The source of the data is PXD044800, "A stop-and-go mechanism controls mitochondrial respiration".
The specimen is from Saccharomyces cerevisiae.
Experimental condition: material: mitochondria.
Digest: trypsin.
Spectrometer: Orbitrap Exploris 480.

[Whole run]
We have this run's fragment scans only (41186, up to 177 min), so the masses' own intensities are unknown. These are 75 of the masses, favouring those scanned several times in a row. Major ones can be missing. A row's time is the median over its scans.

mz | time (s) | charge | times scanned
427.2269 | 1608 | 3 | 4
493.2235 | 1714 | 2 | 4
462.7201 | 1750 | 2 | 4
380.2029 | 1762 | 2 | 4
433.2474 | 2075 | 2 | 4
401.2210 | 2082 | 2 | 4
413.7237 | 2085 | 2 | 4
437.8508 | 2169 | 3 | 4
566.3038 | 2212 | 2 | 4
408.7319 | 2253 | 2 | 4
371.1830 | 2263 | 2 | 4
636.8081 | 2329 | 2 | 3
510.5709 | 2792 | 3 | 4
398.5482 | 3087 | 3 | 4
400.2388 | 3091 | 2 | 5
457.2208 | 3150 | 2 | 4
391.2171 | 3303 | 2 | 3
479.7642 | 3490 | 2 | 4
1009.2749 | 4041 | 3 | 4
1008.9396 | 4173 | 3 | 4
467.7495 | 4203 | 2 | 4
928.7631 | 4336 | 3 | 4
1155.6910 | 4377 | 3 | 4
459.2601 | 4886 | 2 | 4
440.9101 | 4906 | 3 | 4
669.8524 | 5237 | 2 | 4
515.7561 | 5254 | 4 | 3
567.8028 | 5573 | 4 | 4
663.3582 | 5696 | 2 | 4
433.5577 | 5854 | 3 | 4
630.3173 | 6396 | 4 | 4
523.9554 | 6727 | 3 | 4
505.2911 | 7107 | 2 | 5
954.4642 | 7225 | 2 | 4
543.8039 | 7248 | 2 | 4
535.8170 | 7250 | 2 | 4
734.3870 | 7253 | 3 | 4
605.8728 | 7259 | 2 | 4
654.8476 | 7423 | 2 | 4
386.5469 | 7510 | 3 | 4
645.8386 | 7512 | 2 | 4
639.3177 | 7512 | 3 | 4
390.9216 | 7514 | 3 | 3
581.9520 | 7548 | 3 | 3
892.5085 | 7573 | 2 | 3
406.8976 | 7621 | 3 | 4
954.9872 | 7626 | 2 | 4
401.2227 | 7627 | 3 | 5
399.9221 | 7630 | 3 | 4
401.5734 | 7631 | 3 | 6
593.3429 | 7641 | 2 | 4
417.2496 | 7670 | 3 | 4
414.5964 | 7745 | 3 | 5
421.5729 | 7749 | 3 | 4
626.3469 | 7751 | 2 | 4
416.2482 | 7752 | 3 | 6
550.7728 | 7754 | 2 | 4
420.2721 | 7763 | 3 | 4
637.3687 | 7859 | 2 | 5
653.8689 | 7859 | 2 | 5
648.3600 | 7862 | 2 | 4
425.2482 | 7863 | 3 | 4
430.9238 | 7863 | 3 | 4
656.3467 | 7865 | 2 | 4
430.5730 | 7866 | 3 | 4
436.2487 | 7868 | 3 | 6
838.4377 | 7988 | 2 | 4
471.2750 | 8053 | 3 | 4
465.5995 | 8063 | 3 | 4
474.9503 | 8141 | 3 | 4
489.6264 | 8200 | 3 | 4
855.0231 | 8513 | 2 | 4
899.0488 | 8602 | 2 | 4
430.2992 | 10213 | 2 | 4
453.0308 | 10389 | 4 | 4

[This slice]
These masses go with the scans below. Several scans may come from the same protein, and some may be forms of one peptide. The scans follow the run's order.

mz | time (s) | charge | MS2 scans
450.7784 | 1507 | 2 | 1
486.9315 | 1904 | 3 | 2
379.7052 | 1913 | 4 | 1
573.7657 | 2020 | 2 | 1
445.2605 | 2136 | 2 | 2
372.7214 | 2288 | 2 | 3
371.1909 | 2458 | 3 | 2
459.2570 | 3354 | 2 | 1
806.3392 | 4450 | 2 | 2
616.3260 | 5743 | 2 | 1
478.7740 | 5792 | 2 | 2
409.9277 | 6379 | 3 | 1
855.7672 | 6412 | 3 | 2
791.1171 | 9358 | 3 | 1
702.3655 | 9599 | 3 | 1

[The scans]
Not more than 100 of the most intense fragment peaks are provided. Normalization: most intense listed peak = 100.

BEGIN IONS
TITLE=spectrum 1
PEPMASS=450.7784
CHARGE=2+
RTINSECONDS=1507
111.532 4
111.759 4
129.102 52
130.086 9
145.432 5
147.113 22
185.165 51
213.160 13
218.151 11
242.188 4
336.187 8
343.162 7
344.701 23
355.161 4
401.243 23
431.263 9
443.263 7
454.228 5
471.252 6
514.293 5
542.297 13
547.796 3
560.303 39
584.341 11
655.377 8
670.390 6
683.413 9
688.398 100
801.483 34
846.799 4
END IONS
Candidate sequences:
#1 VLKENVAK (0.99)
From: Large ribosomal subunit protein bL12m (MNP1, P53163)
Peak annotations: 129.102 is y1-H2O+; 130.086 is y1-NH3+; 147.113 is y1+; 185.165 is a2+; 213.160 is b2+; 218.151 is y2+; 242.188 is internal LK; 336.187 is y6-NH3++; 343.162 is internal ENV; 344.701 is y6++; 401.243 is y7++; 431.263 is y4+; 542.297 is y5-H2O+; 560.303 is y5+; 584.341 is b5+; 670.390 is y6-H2O+; 683.413 is b6+; 688.398 is y6+; 801.483 is y7+

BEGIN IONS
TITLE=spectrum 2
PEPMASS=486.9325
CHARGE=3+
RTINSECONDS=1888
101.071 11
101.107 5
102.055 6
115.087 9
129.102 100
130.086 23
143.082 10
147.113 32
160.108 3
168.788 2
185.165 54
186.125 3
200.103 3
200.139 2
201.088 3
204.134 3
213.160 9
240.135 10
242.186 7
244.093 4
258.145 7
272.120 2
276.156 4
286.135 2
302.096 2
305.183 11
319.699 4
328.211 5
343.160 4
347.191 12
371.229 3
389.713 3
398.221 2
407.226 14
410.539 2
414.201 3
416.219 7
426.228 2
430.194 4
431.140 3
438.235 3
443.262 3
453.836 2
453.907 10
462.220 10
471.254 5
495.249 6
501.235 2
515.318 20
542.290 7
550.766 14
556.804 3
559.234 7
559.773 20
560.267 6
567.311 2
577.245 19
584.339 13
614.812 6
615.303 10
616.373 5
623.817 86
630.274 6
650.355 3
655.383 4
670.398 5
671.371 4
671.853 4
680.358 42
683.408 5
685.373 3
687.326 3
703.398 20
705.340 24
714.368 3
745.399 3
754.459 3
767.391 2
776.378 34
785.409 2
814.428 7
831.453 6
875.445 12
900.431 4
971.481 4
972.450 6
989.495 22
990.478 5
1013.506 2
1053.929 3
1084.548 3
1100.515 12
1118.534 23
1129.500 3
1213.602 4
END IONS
Against scan 1, the neutral mass is about 558.23 Da heavier. Recurring here: scan 1's b2+, b5+, b6+ and y1+. Shifted by that mass, divided by the ion's charge: scan 1's y2+ to 776.378 (y7+ here), y4+ to 989.495 (y9+ here), y5+ to 1118.534 (y10+ here), y6++ to 623.817 (y11++ here), y7++ to 680.358 (y12++ here).
Candidate sequences:
#1 VLKENVAKDDAEK (0.99)
From: Large ribosomal subunit protein bL12m (MNP1, P53163)
Peak annotations: 101.107 is Imm-K; 102.055 is Imm-E; 129.102 is y1-H2O+; 130.086 is y1-NH3+; 147.113 is y1+; 185.165 is a2+; 200.139 is internal AK; 201.088 is internal AE; 213.160 is b2+; 242.186 is internal LK; 244.093 is internal EN; 258.145 is y2-H2O+; 276.156 is y2+; 302.096 is internal DDA; 343.160 is internal ENV; 347.191 is y3+; 371.229 is internal LKE; 414.201 is internal ENVA; 430.194 is internal AKDD; 431.140 is internal DDAE; 453.907 is y12+++; 462.220 is y4+; 471.254 is internal KENV; 495.249 is y9++; 550.766 is y10-H2O++; 556.804 is b10++; 559.234 is y5-H2O+; 559.773 is y10++; 567.311 is b5-NH3+; 577.245 is y5+; 584.339 is b5+; 614.812 is y11-H2O++; 615.303 is y11-NH3++; 623.817 is y11++; 671.853 is y12-NH3++; 680.358 is y12++; 683.408 is b6+; 687.326 is y6-H2O+; 705.340 is y6+; 776.378 is y7+; 875.445 is y8+; 971.481 is y9-H2O+; 972.450 is y9-NH3+; 989.495 is y9+; 1100.515 is y10-H2O+; 1118.534 is y10+

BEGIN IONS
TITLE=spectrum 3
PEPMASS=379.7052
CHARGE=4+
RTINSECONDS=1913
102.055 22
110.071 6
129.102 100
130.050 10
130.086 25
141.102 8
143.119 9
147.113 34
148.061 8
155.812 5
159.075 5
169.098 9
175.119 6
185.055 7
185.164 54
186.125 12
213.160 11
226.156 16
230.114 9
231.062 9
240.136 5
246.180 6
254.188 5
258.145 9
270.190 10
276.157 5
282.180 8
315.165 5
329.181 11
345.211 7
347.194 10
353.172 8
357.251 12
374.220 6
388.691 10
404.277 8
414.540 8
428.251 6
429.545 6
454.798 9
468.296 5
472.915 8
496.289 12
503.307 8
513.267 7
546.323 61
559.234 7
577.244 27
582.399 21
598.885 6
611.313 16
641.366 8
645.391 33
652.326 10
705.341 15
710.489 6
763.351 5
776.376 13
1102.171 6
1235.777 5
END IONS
Relative to scan 2, this peptide measures about 57.02 Da heavier. The peaks in common include scan 2's b2+, y1+, y2+, y3+, y5+, y6+ and y7+. Shifted by that mass, divided by the ion's charge: that scan's b5+ to 641.366, y11++ to 652.326, y12+++ to 472.915.
Candidate sequences:
#1 VLK(cam)ENVAKDDAEK (0.60)
#2 VLKE(cam)NVAKDDAEK (0.10)
Positional isomers that this scan does not fully resolve.
From: Large ribosomal subunit protein bL12m (MNP1, P53163), if the peptide is right
Peak annotations (best match): 102.055 is Imm-E; 129.102 is y1-H2O+; 130.086 is y1-NH3+; 147.113 is y1+; 185.164 is a2+; 213.160 is b2+; 258.145 is y2-H2O+; 276.157 is y2+; 315.165 is internal AKD; 329.181 is y3-H2O+; 347.194 is y3+; 353.172 is y6++; 388.691 is y7++; 428.251 is internal LK(cam)E; 472.915 is y12+++; 559.234 is y5-H2O+; 577.244 is y5+; 641.366 is b5+; 652.326 is y11++; 705.341 is y6+; 776.376 is y7+

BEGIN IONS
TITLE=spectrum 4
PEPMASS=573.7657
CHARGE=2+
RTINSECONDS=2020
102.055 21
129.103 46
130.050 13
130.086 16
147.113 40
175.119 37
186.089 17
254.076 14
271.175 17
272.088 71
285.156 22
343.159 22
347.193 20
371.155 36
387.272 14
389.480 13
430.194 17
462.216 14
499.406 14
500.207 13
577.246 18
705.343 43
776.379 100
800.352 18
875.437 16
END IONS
Relative to scan 2, this peptide measures about 312.26 Da lighter. Recurring here: that scan's y1+, y3+, y4+, y5+, y6+, y7+ and y8+. Shifted by that mass: that scan's b5+ to 272.088 (b2+ here), b6+ to 371.155 (b3+ here).
Candidate sequences:
#1 (fo)-ENVAKDDAEK (0.85)
From: Large ribosomal subunit protein bL12m (MNP1, P53163)
Peak annotations: 102.055 is Imm-E; 129.103 is y1-H2O+; 130.050 is a1+; 130.086 is y1-NH3+; 147.113 is y1+; 254.076 is b2-H2O+; 272.088 is b2+; 285.156 is internal NVA; 343.159 is b6++; 347.193 is y3+; 371.155 is b3+; 430.194 is internal AKDD; 462.216 is y4+; 577.246 is y5+; 705.343 is y6+; 776.379 is y7+; 800.352 is b7+; 875.437 is y8+

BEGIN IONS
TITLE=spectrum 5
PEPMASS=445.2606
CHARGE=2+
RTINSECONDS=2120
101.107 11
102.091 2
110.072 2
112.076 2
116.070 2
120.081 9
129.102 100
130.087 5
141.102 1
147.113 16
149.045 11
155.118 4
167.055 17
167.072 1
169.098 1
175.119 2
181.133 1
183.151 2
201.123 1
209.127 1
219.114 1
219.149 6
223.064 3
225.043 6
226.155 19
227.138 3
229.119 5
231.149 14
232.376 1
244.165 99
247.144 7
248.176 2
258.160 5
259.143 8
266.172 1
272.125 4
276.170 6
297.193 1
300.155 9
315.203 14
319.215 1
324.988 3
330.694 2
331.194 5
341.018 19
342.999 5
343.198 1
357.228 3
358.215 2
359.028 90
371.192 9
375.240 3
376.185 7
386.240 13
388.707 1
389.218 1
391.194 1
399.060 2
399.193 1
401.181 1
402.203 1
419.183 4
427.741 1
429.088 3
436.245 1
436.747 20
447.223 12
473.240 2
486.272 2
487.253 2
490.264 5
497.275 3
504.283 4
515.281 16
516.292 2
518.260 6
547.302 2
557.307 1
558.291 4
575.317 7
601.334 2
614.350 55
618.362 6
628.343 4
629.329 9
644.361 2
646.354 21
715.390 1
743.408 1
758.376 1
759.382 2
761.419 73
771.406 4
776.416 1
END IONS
Candidate sequences:
#1 KFVEAAPK (0.99)
From: Large ribosomal subunit protein bL12m (MNP1, P53163)
Peak annotations: 101.107 is a1+; 120.081 is Imm-F; 129.102 is y1-H2O+; 130.087 is y1-NH3+; 141.102 is internal AP-CO; 147.113 is y1+; 169.098 is internal AP; 201.123 is internal VE-CO; 219.149 is internal FV-CO; 226.155 is y2-H2O+; 227.138 is y2-NH3+; 229.119 is internal VE; 244.165 is y2+; 247.144 is internal FV; 248.176 is a2+; 258.160 is b2-H2O+; 259.143 is b2-NH3+; 272.125 is internal EAA; 276.170 is b2+; 297.193 is y3-H2O+; 300.155 is internal VEA; 315.203 is y3+; 357.228 is b3-H2O+; 358.215 is b3-NH3+; 371.192 is internal VEAA; 375.240 is b3+; 376.185 is internal FVE; 386.240 is y4+; 436.747 is precursor-NH3++; 447.223 is internal FVEA; 486.272 is b4-H2O+; 487.253 is b4-NH3+; 497.275 is y5-H2O+; 504.283 is b4+; 515.281 is y5+; 557.307 is b5-H2O+; 558.291 is b5-NH3+; 575.317 is b5+; 614.350 is y6+; 618.362 is a6+; 628.343 is b6-H2O+; 629.329 is b6-NH3+; 646.354 is b6+; 743.408 is b7+; 761.419 is y7+

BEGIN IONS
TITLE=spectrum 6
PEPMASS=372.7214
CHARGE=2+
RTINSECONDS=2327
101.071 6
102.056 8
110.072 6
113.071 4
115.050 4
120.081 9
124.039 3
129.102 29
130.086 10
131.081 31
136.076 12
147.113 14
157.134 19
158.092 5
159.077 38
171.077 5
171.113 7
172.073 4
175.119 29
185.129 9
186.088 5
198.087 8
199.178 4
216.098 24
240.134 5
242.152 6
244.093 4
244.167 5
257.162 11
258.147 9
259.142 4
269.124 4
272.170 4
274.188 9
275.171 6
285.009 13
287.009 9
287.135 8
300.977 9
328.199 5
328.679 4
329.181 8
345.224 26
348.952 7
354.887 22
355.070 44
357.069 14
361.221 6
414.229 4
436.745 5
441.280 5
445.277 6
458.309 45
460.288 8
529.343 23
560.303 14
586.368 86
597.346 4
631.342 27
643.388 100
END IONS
Candidate sequences:
#1 TGGALAVR (0.99)
From: Mitochondrial import inner membrane translocase subunit TIM17 (TIM17, P39515)
Peak annotations: 115.050 is internal GG; 131.081 is a2+; 157.134 is internal AL-CO; 158.092 is y1-NH3+; 159.077 is b2+; 171.113 is internal AV; 175.119 is y1+; 185.129 is internal AL; 186.088 is internal GGA; 198.087 is b3-H2O+; 216.098 is b3+; 242.152 is internal GAL; 257.162 is y2-NH3+; 259.142 is a4+; 269.124 is b4-H2O+; 274.188 is y2+; 287.135 is b4+; 328.199 is y3-NH3+; 345.224 is y3+; 441.280 is y4-NH3+; 458.309 is y4+; 529.343 is y5+; 586.368 is y6+; 643.388 is y7+

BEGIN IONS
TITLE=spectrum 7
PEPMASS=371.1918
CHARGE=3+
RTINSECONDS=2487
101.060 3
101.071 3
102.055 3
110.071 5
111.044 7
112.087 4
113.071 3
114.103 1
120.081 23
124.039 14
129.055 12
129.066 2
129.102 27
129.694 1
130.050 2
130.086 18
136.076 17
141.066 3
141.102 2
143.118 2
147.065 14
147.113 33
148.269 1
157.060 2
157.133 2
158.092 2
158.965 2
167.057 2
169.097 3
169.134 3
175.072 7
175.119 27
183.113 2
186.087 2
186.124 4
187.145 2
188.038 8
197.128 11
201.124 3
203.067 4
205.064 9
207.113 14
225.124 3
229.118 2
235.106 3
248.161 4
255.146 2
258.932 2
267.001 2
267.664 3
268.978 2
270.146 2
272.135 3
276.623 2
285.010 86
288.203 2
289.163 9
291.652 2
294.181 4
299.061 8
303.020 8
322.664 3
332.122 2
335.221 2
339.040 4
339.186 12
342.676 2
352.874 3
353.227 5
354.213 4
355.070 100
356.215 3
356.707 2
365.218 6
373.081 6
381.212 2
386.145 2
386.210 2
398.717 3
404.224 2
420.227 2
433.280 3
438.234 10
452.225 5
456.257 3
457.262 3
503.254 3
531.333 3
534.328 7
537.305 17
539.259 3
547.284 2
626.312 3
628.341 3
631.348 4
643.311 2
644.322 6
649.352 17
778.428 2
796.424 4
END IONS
Candidate sequences:
#1 LDSFDTK(cam)TK (0.90)
From: Large ribosomal subunit protein bL12m (MNP1, P53163)
Peak annotations: 120.081 is Imm-F; 129.102 is y1-H2O+; 130.086 is y1-NH3+; 147.113 is y1+; 201.124 is a2+; 229.118 is b2+; 248.161 is y2+; 267.664 is y4++; 398.717 is y6++; 433.280 is y3+; 534.328 is y4+; 631.348 is y5-H2O+; 649.352 is y5+; 796.424 is y6+

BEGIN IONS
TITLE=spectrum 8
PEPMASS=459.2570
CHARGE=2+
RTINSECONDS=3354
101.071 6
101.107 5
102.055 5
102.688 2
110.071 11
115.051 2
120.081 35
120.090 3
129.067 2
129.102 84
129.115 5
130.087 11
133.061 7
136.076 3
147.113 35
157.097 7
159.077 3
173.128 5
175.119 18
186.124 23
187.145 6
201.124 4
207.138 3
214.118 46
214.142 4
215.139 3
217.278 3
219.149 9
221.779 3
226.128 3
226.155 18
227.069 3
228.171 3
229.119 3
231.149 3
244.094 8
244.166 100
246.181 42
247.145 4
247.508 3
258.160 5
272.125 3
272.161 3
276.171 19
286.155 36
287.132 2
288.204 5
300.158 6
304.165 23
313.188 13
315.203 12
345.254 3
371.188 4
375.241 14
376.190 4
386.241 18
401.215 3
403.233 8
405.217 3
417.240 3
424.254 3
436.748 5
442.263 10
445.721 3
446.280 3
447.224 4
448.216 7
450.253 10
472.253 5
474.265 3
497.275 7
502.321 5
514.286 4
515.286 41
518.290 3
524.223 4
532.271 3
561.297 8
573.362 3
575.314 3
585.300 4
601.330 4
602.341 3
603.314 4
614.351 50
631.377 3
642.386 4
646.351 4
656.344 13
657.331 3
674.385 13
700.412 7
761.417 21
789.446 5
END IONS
Compared with scan 5, the neutral mass is about 27.99 Da heavier. Shared peaks include scan 5's y1+, y2+, y3+, y4+, y5+, y6+ and y7+. Shifted by that mass: scan 5's b2+ to 304.165, b3+ to 403.233, b4+ to 532.271, b5+ to 603.314.
Candidate sequences:
#1 (fo)-KFVEAAPK (0.80)
#2 K(fo)FVEAAPK (0.10)
Positional isomers that this scan does not fully resolve.
From: Large ribosomal subunit protein bL12m (MNP1, P53163)
Peak annotations (best match): 101.107 is Imm-K; 102.055 is Imm-E; 120.081 is Imm-F; 129.102 is a1+; 130.087 is y1-NH3+; 147.113 is y1+; 157.097 is b1+; 201.124 is internal VE-CO; 219.149 is internal FV-CO; 226.155 is y2-H2O+; 229.119 is internal VE; 244.166 is y2+; 247.145 is internal FV; 272.125 is internal EAA; 276.171 is a2+; 286.155 is b2-H2O+; 300.158 is internal VEA; 304.165 is b2+; 315.203 is y3+; 375.241 is a3+; 386.241 is y4+; 403.233 is b3+; 447.224 is internal FVEA; 450.253 is precursor-H2O++; 497.275 is y5-H2O+; 515.286 is y5+; 532.271 is b4+; 585.300 is b5-H2O+; 603.314 is b5+; 614.351 is y6+; 656.344 is b6-H2O+; 657.331 is b6-NH3+; 761.417 is y7+

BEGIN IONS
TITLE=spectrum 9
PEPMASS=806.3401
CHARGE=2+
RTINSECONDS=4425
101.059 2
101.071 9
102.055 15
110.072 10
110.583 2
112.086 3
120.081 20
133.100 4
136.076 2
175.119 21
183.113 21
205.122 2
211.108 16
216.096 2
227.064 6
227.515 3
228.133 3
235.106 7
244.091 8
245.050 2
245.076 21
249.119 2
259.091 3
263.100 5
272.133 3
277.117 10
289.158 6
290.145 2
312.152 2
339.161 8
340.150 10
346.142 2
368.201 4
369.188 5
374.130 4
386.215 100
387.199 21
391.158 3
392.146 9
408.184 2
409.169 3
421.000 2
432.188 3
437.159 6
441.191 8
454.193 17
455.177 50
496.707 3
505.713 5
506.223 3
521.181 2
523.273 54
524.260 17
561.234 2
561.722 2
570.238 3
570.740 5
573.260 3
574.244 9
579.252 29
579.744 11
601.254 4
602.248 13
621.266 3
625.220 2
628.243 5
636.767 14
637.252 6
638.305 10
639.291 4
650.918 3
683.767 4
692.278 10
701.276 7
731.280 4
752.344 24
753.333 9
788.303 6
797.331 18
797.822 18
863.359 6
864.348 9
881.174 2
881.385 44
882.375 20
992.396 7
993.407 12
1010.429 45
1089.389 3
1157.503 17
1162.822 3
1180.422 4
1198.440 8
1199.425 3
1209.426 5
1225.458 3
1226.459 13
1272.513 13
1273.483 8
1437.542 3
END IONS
Candidate sequences: unknown

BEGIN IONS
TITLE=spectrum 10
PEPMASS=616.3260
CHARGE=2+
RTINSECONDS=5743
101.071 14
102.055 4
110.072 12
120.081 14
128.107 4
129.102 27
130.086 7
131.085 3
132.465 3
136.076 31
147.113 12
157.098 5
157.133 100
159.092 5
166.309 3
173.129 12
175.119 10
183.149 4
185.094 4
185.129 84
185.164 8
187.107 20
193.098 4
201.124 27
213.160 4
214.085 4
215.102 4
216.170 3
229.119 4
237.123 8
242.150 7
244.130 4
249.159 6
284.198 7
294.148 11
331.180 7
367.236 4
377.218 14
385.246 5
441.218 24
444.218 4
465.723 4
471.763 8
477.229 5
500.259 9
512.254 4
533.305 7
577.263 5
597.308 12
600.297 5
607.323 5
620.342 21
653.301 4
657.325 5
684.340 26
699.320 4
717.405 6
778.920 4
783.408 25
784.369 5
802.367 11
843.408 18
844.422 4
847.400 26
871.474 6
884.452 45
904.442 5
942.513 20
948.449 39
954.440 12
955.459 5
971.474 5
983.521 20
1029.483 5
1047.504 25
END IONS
Candidate sequences:
#1 ALVTYSGVFM(ox)K (0.99)
From: Mitochondrial pyruvate carrier 1 (MPC1, P53157)
Peak annotations: 120.081 is Imm-F; 129.102 is y1-H2O+; 130.086 is y1-NH3+; 136.076 is Imm-Y; 147.113 is y1+; 157.098 is internal GV; 157.133 is a2+; 173.129 is internal VT-CO; 185.129 is b2+; 185.164 is internal LV-CO; 201.124 is internal VT; 213.160 is internal LV; 244.130 is internal SGV; 284.198 is b3+; 294.148 is y2+; 367.236 is b4-H2O+; 377.218 is y3-CH4SO+; 385.246 is b4+; 441.218 is y3+; 465.723 is y8-H2O++; 533.305 is y5-CH4SO+; 597.308 is y5+; 607.323 is precursor-H2O++; 620.342 is y6-CH4SO+; 684.340 is y6+; 783.408 is y7-CH4SO+; 847.400 is y7+; 884.452 is y8-CH4SO+; 948.449 is y8+; 983.521 is y9-CH4SO+

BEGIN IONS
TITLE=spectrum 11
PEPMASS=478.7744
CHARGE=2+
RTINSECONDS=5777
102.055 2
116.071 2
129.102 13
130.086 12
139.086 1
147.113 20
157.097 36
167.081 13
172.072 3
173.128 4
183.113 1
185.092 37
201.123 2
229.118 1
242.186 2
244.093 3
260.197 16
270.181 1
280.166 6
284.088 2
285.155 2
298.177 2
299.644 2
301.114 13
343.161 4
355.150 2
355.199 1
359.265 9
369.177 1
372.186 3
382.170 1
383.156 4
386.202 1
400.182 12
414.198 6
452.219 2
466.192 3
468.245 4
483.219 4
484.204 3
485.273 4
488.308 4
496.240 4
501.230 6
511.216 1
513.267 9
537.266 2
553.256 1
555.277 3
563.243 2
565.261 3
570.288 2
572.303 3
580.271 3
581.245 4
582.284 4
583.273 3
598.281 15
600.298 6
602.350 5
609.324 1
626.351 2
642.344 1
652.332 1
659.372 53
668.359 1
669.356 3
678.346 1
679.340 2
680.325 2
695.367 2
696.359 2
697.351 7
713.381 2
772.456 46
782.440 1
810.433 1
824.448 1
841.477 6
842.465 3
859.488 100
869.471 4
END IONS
Candidate sequences:
#1 (ac)-KDNTVPLK (0.98)
From: Bifunctional ligase/repressor BirA (birA, P06709, Escherichia coli), a common contaminant
Peak annotations: 129.102 is y1-H2O+; 130.086 is y1-NH3+; 147.113 is y1+; 242.186 is y2-H2O+; 260.197 is y2+; 270.181 is y5-H2O++; 372.186 is a3+; 382.170 is b3-H2O+; 383.156 is b3-NH3+; 400.182 is b3+; 483.219 is b4-H2O+; 484.204 is b4-NH3+; 501.230 is b4+; 572.303 is a5+; 582.284 is b5-H2O+; 583.273 is b5-NH3+; 600.298 is b5+; 669.356 is a6+; 679.340 is b6-H2O+; 680.325 is b6-NH3+; 697.351 is b6+; 782.440 is a7+; 810.433 is b7+

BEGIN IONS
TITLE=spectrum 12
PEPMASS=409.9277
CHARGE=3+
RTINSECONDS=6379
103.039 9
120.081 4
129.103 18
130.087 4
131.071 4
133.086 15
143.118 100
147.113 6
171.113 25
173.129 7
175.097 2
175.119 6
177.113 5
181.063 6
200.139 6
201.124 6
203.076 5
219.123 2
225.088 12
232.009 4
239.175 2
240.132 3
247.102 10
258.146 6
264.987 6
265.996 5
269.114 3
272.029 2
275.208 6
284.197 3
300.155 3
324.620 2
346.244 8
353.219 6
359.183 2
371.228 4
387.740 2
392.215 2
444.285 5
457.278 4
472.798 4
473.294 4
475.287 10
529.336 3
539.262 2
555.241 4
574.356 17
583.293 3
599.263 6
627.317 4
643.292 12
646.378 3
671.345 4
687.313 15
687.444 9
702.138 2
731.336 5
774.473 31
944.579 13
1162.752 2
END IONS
Candidate sequences:
#1 GLLGLSLVEAKK (0.99)
From: Large ribosomal subunit protein bL12m (MNP1, P53163)
Peak annotations: 129.103 is y1-H2O+; 130.087 is y1-NH3+; 143.118 is a2+; 147.113 is y1+; 171.113 is b2+; 173.129 is internal LS-CO; 200.139 is internal AK; 201.124 is internal LS; 240.132 is internal GLS-H2O; 258.146 is internal GLS; 275.208 is y2+; 284.197 is b3+; 300.155 is internal VEA; 346.244 is y3+; 371.228 is internal LGLS; 387.740 is y7++; 444.285 is y8++; 457.278 is y4-H2O+; 472.798 is y9++; 475.287 is y4+; 529.336 is y10++; 574.356 is y5+; 687.444 is y6+; 774.473 is y7+; 944.579 is y9+

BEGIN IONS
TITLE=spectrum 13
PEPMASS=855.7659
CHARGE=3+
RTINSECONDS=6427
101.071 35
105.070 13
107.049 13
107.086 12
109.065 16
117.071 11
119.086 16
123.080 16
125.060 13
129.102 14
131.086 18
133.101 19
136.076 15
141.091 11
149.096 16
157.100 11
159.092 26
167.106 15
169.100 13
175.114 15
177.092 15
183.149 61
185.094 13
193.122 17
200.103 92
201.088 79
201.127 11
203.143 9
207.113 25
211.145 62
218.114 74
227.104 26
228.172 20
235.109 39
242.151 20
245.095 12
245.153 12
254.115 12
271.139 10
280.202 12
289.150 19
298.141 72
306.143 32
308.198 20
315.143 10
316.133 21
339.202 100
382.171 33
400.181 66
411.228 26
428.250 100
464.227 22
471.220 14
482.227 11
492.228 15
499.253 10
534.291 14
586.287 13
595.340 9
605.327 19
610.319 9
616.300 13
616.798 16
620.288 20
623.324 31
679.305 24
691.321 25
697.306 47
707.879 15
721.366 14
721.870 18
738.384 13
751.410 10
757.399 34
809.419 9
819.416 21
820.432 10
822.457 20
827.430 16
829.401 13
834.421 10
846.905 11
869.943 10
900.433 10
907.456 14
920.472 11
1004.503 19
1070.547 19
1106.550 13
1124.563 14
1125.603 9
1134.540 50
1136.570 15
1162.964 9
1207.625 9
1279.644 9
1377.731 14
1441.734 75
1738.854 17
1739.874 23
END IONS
Candidate sequences:
#1 YAAWQAKPM(ox)APPLPEAPSSQPLQA (0.99)
From: Mitochondrial import inner membrane translocase subunit TIM17 (TIM17, P39515)
Peak annotations: 101.071 is Imm-Q; 136.076 is Imm-Y; 159.092 is Imm-W; 200.103 is y2-H2O+; 201.088 is y2-NH3+; 207.113 is a2+; 218.114 is y2+; 235.109 is b2+; 298.141 is internal PEA; 306.143 is b3+; 308.198 is internal PPL; 316.133 is internal PM(ox)A; 339.202 is internal QPL; 400.181 is internal PSSQ; 411.228 is y4-NH3+; 428.250 is y4+; 464.227 is a4+; 482.227 is internal PEAPS; 492.228 is b4+; 534.291 is internal PPLPE; 605.327 is internal PPLPEA; 610.319 is internal PSSQPL; 616.300 is b11++; 616.798 is b11++ iso1; 620.288 is b5+; 623.324 is internal PM(ox)APPL; 691.321 is b6+; 721.366 is b13++; 721.870 is b13++ iso1; 809.419 is y8-H2O+; 819.416 is b7+; 827.430 is y8+; 834.421 is b15++; 869.943 is b16++; 1070.547 is b10-CH4SO+; 1106.550 is y11-H2O+; 1124.563 is y11+; 1134.540 is b10+; 1377.731 is b13-CH4SO+; 1441.734 is b13+; 1738.854 is b16+

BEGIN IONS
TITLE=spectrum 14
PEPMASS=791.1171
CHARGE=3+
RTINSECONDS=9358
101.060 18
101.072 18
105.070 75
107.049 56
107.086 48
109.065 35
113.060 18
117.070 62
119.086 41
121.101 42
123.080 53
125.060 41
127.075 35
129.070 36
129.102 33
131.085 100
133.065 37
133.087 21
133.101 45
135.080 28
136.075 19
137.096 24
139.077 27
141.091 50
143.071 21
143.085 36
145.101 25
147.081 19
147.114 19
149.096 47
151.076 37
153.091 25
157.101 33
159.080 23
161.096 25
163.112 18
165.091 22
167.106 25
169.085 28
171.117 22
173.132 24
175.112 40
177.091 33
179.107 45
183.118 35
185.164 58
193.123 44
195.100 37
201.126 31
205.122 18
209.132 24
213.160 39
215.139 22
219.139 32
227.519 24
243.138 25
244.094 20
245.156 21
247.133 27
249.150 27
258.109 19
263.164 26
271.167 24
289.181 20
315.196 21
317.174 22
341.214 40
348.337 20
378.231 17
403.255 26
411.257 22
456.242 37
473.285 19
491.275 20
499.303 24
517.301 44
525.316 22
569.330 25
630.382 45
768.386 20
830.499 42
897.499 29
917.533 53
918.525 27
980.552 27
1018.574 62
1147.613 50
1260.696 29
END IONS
Candidate sequences:
#1 IVQDISQLTLLETSSLINE(me)LK (0.85)
From: Large ribosomal subunit protein bL12m (MNP1, P53163)
Peak annotations: 101.072 is Imm-Q; 129.102 is y1-H2O+; 147.114 is y1+; 185.164 is a2+; 193.123 is y3-H2O++; 213.160 is b2+; 341.214 is b3+; 403.255 is y3+; 456.242 is b4+; 517.301 is y4+; 569.330 is b5+; 630.382 is y5+; 830.499 is y7+; 897.499 is b8+; 917.533 is y8+; 980.552 is b9-H2O+; 1018.574 is y9+; 1147.613 is y10+; 1260.696 is y11+

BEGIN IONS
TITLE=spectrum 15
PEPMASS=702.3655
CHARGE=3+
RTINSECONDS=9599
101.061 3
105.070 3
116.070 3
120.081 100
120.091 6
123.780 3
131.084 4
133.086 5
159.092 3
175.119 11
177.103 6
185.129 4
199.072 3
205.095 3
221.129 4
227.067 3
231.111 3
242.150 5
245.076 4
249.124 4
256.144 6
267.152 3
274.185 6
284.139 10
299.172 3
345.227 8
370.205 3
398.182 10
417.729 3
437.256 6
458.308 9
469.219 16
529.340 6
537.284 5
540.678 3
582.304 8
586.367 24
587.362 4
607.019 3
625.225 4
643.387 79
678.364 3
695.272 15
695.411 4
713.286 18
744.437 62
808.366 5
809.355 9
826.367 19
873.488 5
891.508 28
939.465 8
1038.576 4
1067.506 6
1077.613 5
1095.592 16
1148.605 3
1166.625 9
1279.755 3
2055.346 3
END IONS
Relative to scan 6, the neutral mass is about 1360.65 Da heavier. The peaks in common include scan 6's y1+, y2+, y3+, y4+, y5+, y6+ and y7+.
Candidate sequences:
#1 EDPWNAIIAGFFTGGALAVR (0.99)
From: Mitochondrial import inner membrane translocase subunit TIM17 (TIM17, P39515)
Peak annotations: 120.081 is Imm-F; 159.092 is Imm-W; 175.119 is y1+; 177.103 is internal GF-CO; 185.129 is internal AI; 205.095 is internal GF; 221.129 is internal FT-CO; 227.067 is b2-H2O+; 231.111 is internal FT-H2O; 242.150 is internal IAG; 245.076 is b2+; 249.124 is internal FT; 256.144 is internal PW-CO; 274.185 is y2+; 284.139 is internal PW; 299.172 is internal NAI; 345.227 is y3+; 398.182 is internal PWN; 437.256 is y9-H2O++; 458.308 is y4+; 469.219 is internal PWNA; 529.340 is y5+; 582.304 is internal PWNAI; 586.367 is y6+; 625.225 is b5-NH3+; 643.387 is y7+; 695.272 is b6-H2O+; 713.286 is b6+; 744.437 is y8+; 808.366 is b7-H2O+; 809.355 is b7-NH3+; 826.367 is b7+; 873.488 is y9-H2O+; 891.508 is y9+; 939.465 is b8+; 1038.576 is y10+; 1067.506 is b10+; 1095.592 is y11+; 1148.605 is y12-H2O+; 1166.625 is y12+

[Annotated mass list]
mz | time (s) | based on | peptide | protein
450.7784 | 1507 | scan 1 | VLKENVAK | MNP1
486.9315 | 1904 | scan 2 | VLKENVAKDDAEK | MNP1
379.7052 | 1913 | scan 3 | VLK(cam)ENVAKDDAEK (uncertain) | MNP1, if the peptide is right
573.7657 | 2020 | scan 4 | (fo)-ENVAKDDAEK | MNP1
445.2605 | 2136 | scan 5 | KFVEAAPK | MNP1
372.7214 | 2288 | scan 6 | TGGALAVR | TIM17
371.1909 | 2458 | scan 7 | LDSFDTK(cam)TK | MNP1
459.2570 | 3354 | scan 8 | (fo)-KFVEAAPK (site uncertain) | MNP1
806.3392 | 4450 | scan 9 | no label | -
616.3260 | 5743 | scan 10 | ALVTYSGVFM(ox)K | MPC1
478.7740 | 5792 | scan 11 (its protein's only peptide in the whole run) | (ac)-KDNTVPLK | birA of Escherichia coli, a contaminant (rests on one peptide)
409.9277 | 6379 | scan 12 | GLLGLSLVEAKK | MNP1
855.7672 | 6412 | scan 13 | YAAWQAKPM(ox)APPLPEAPSSQPLQA | TIM17
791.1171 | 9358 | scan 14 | IVQDISQLTLLETSSLINE(me)LK | MNP1
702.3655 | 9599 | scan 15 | EDPWNAIIAGFFTGGALAVR | TIM17

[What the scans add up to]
- Scans 1, 2, 4, 5, 7, 8, 12 and 14: 7 peptides of Large ribosomal subunit protein bL12m (MNP1, P53163). These scans cover residues 57-77, 131-139 and 148-179 of its 194 residues. Scan 3 may belong here too.
- Scans 6, 13 and 15: 3 peptides of Mitochondrial import inner membrane translocase subunit TIM17 (TIM17, P39515). These scans cover residues 86-105 and 135-158 of its 158 residues.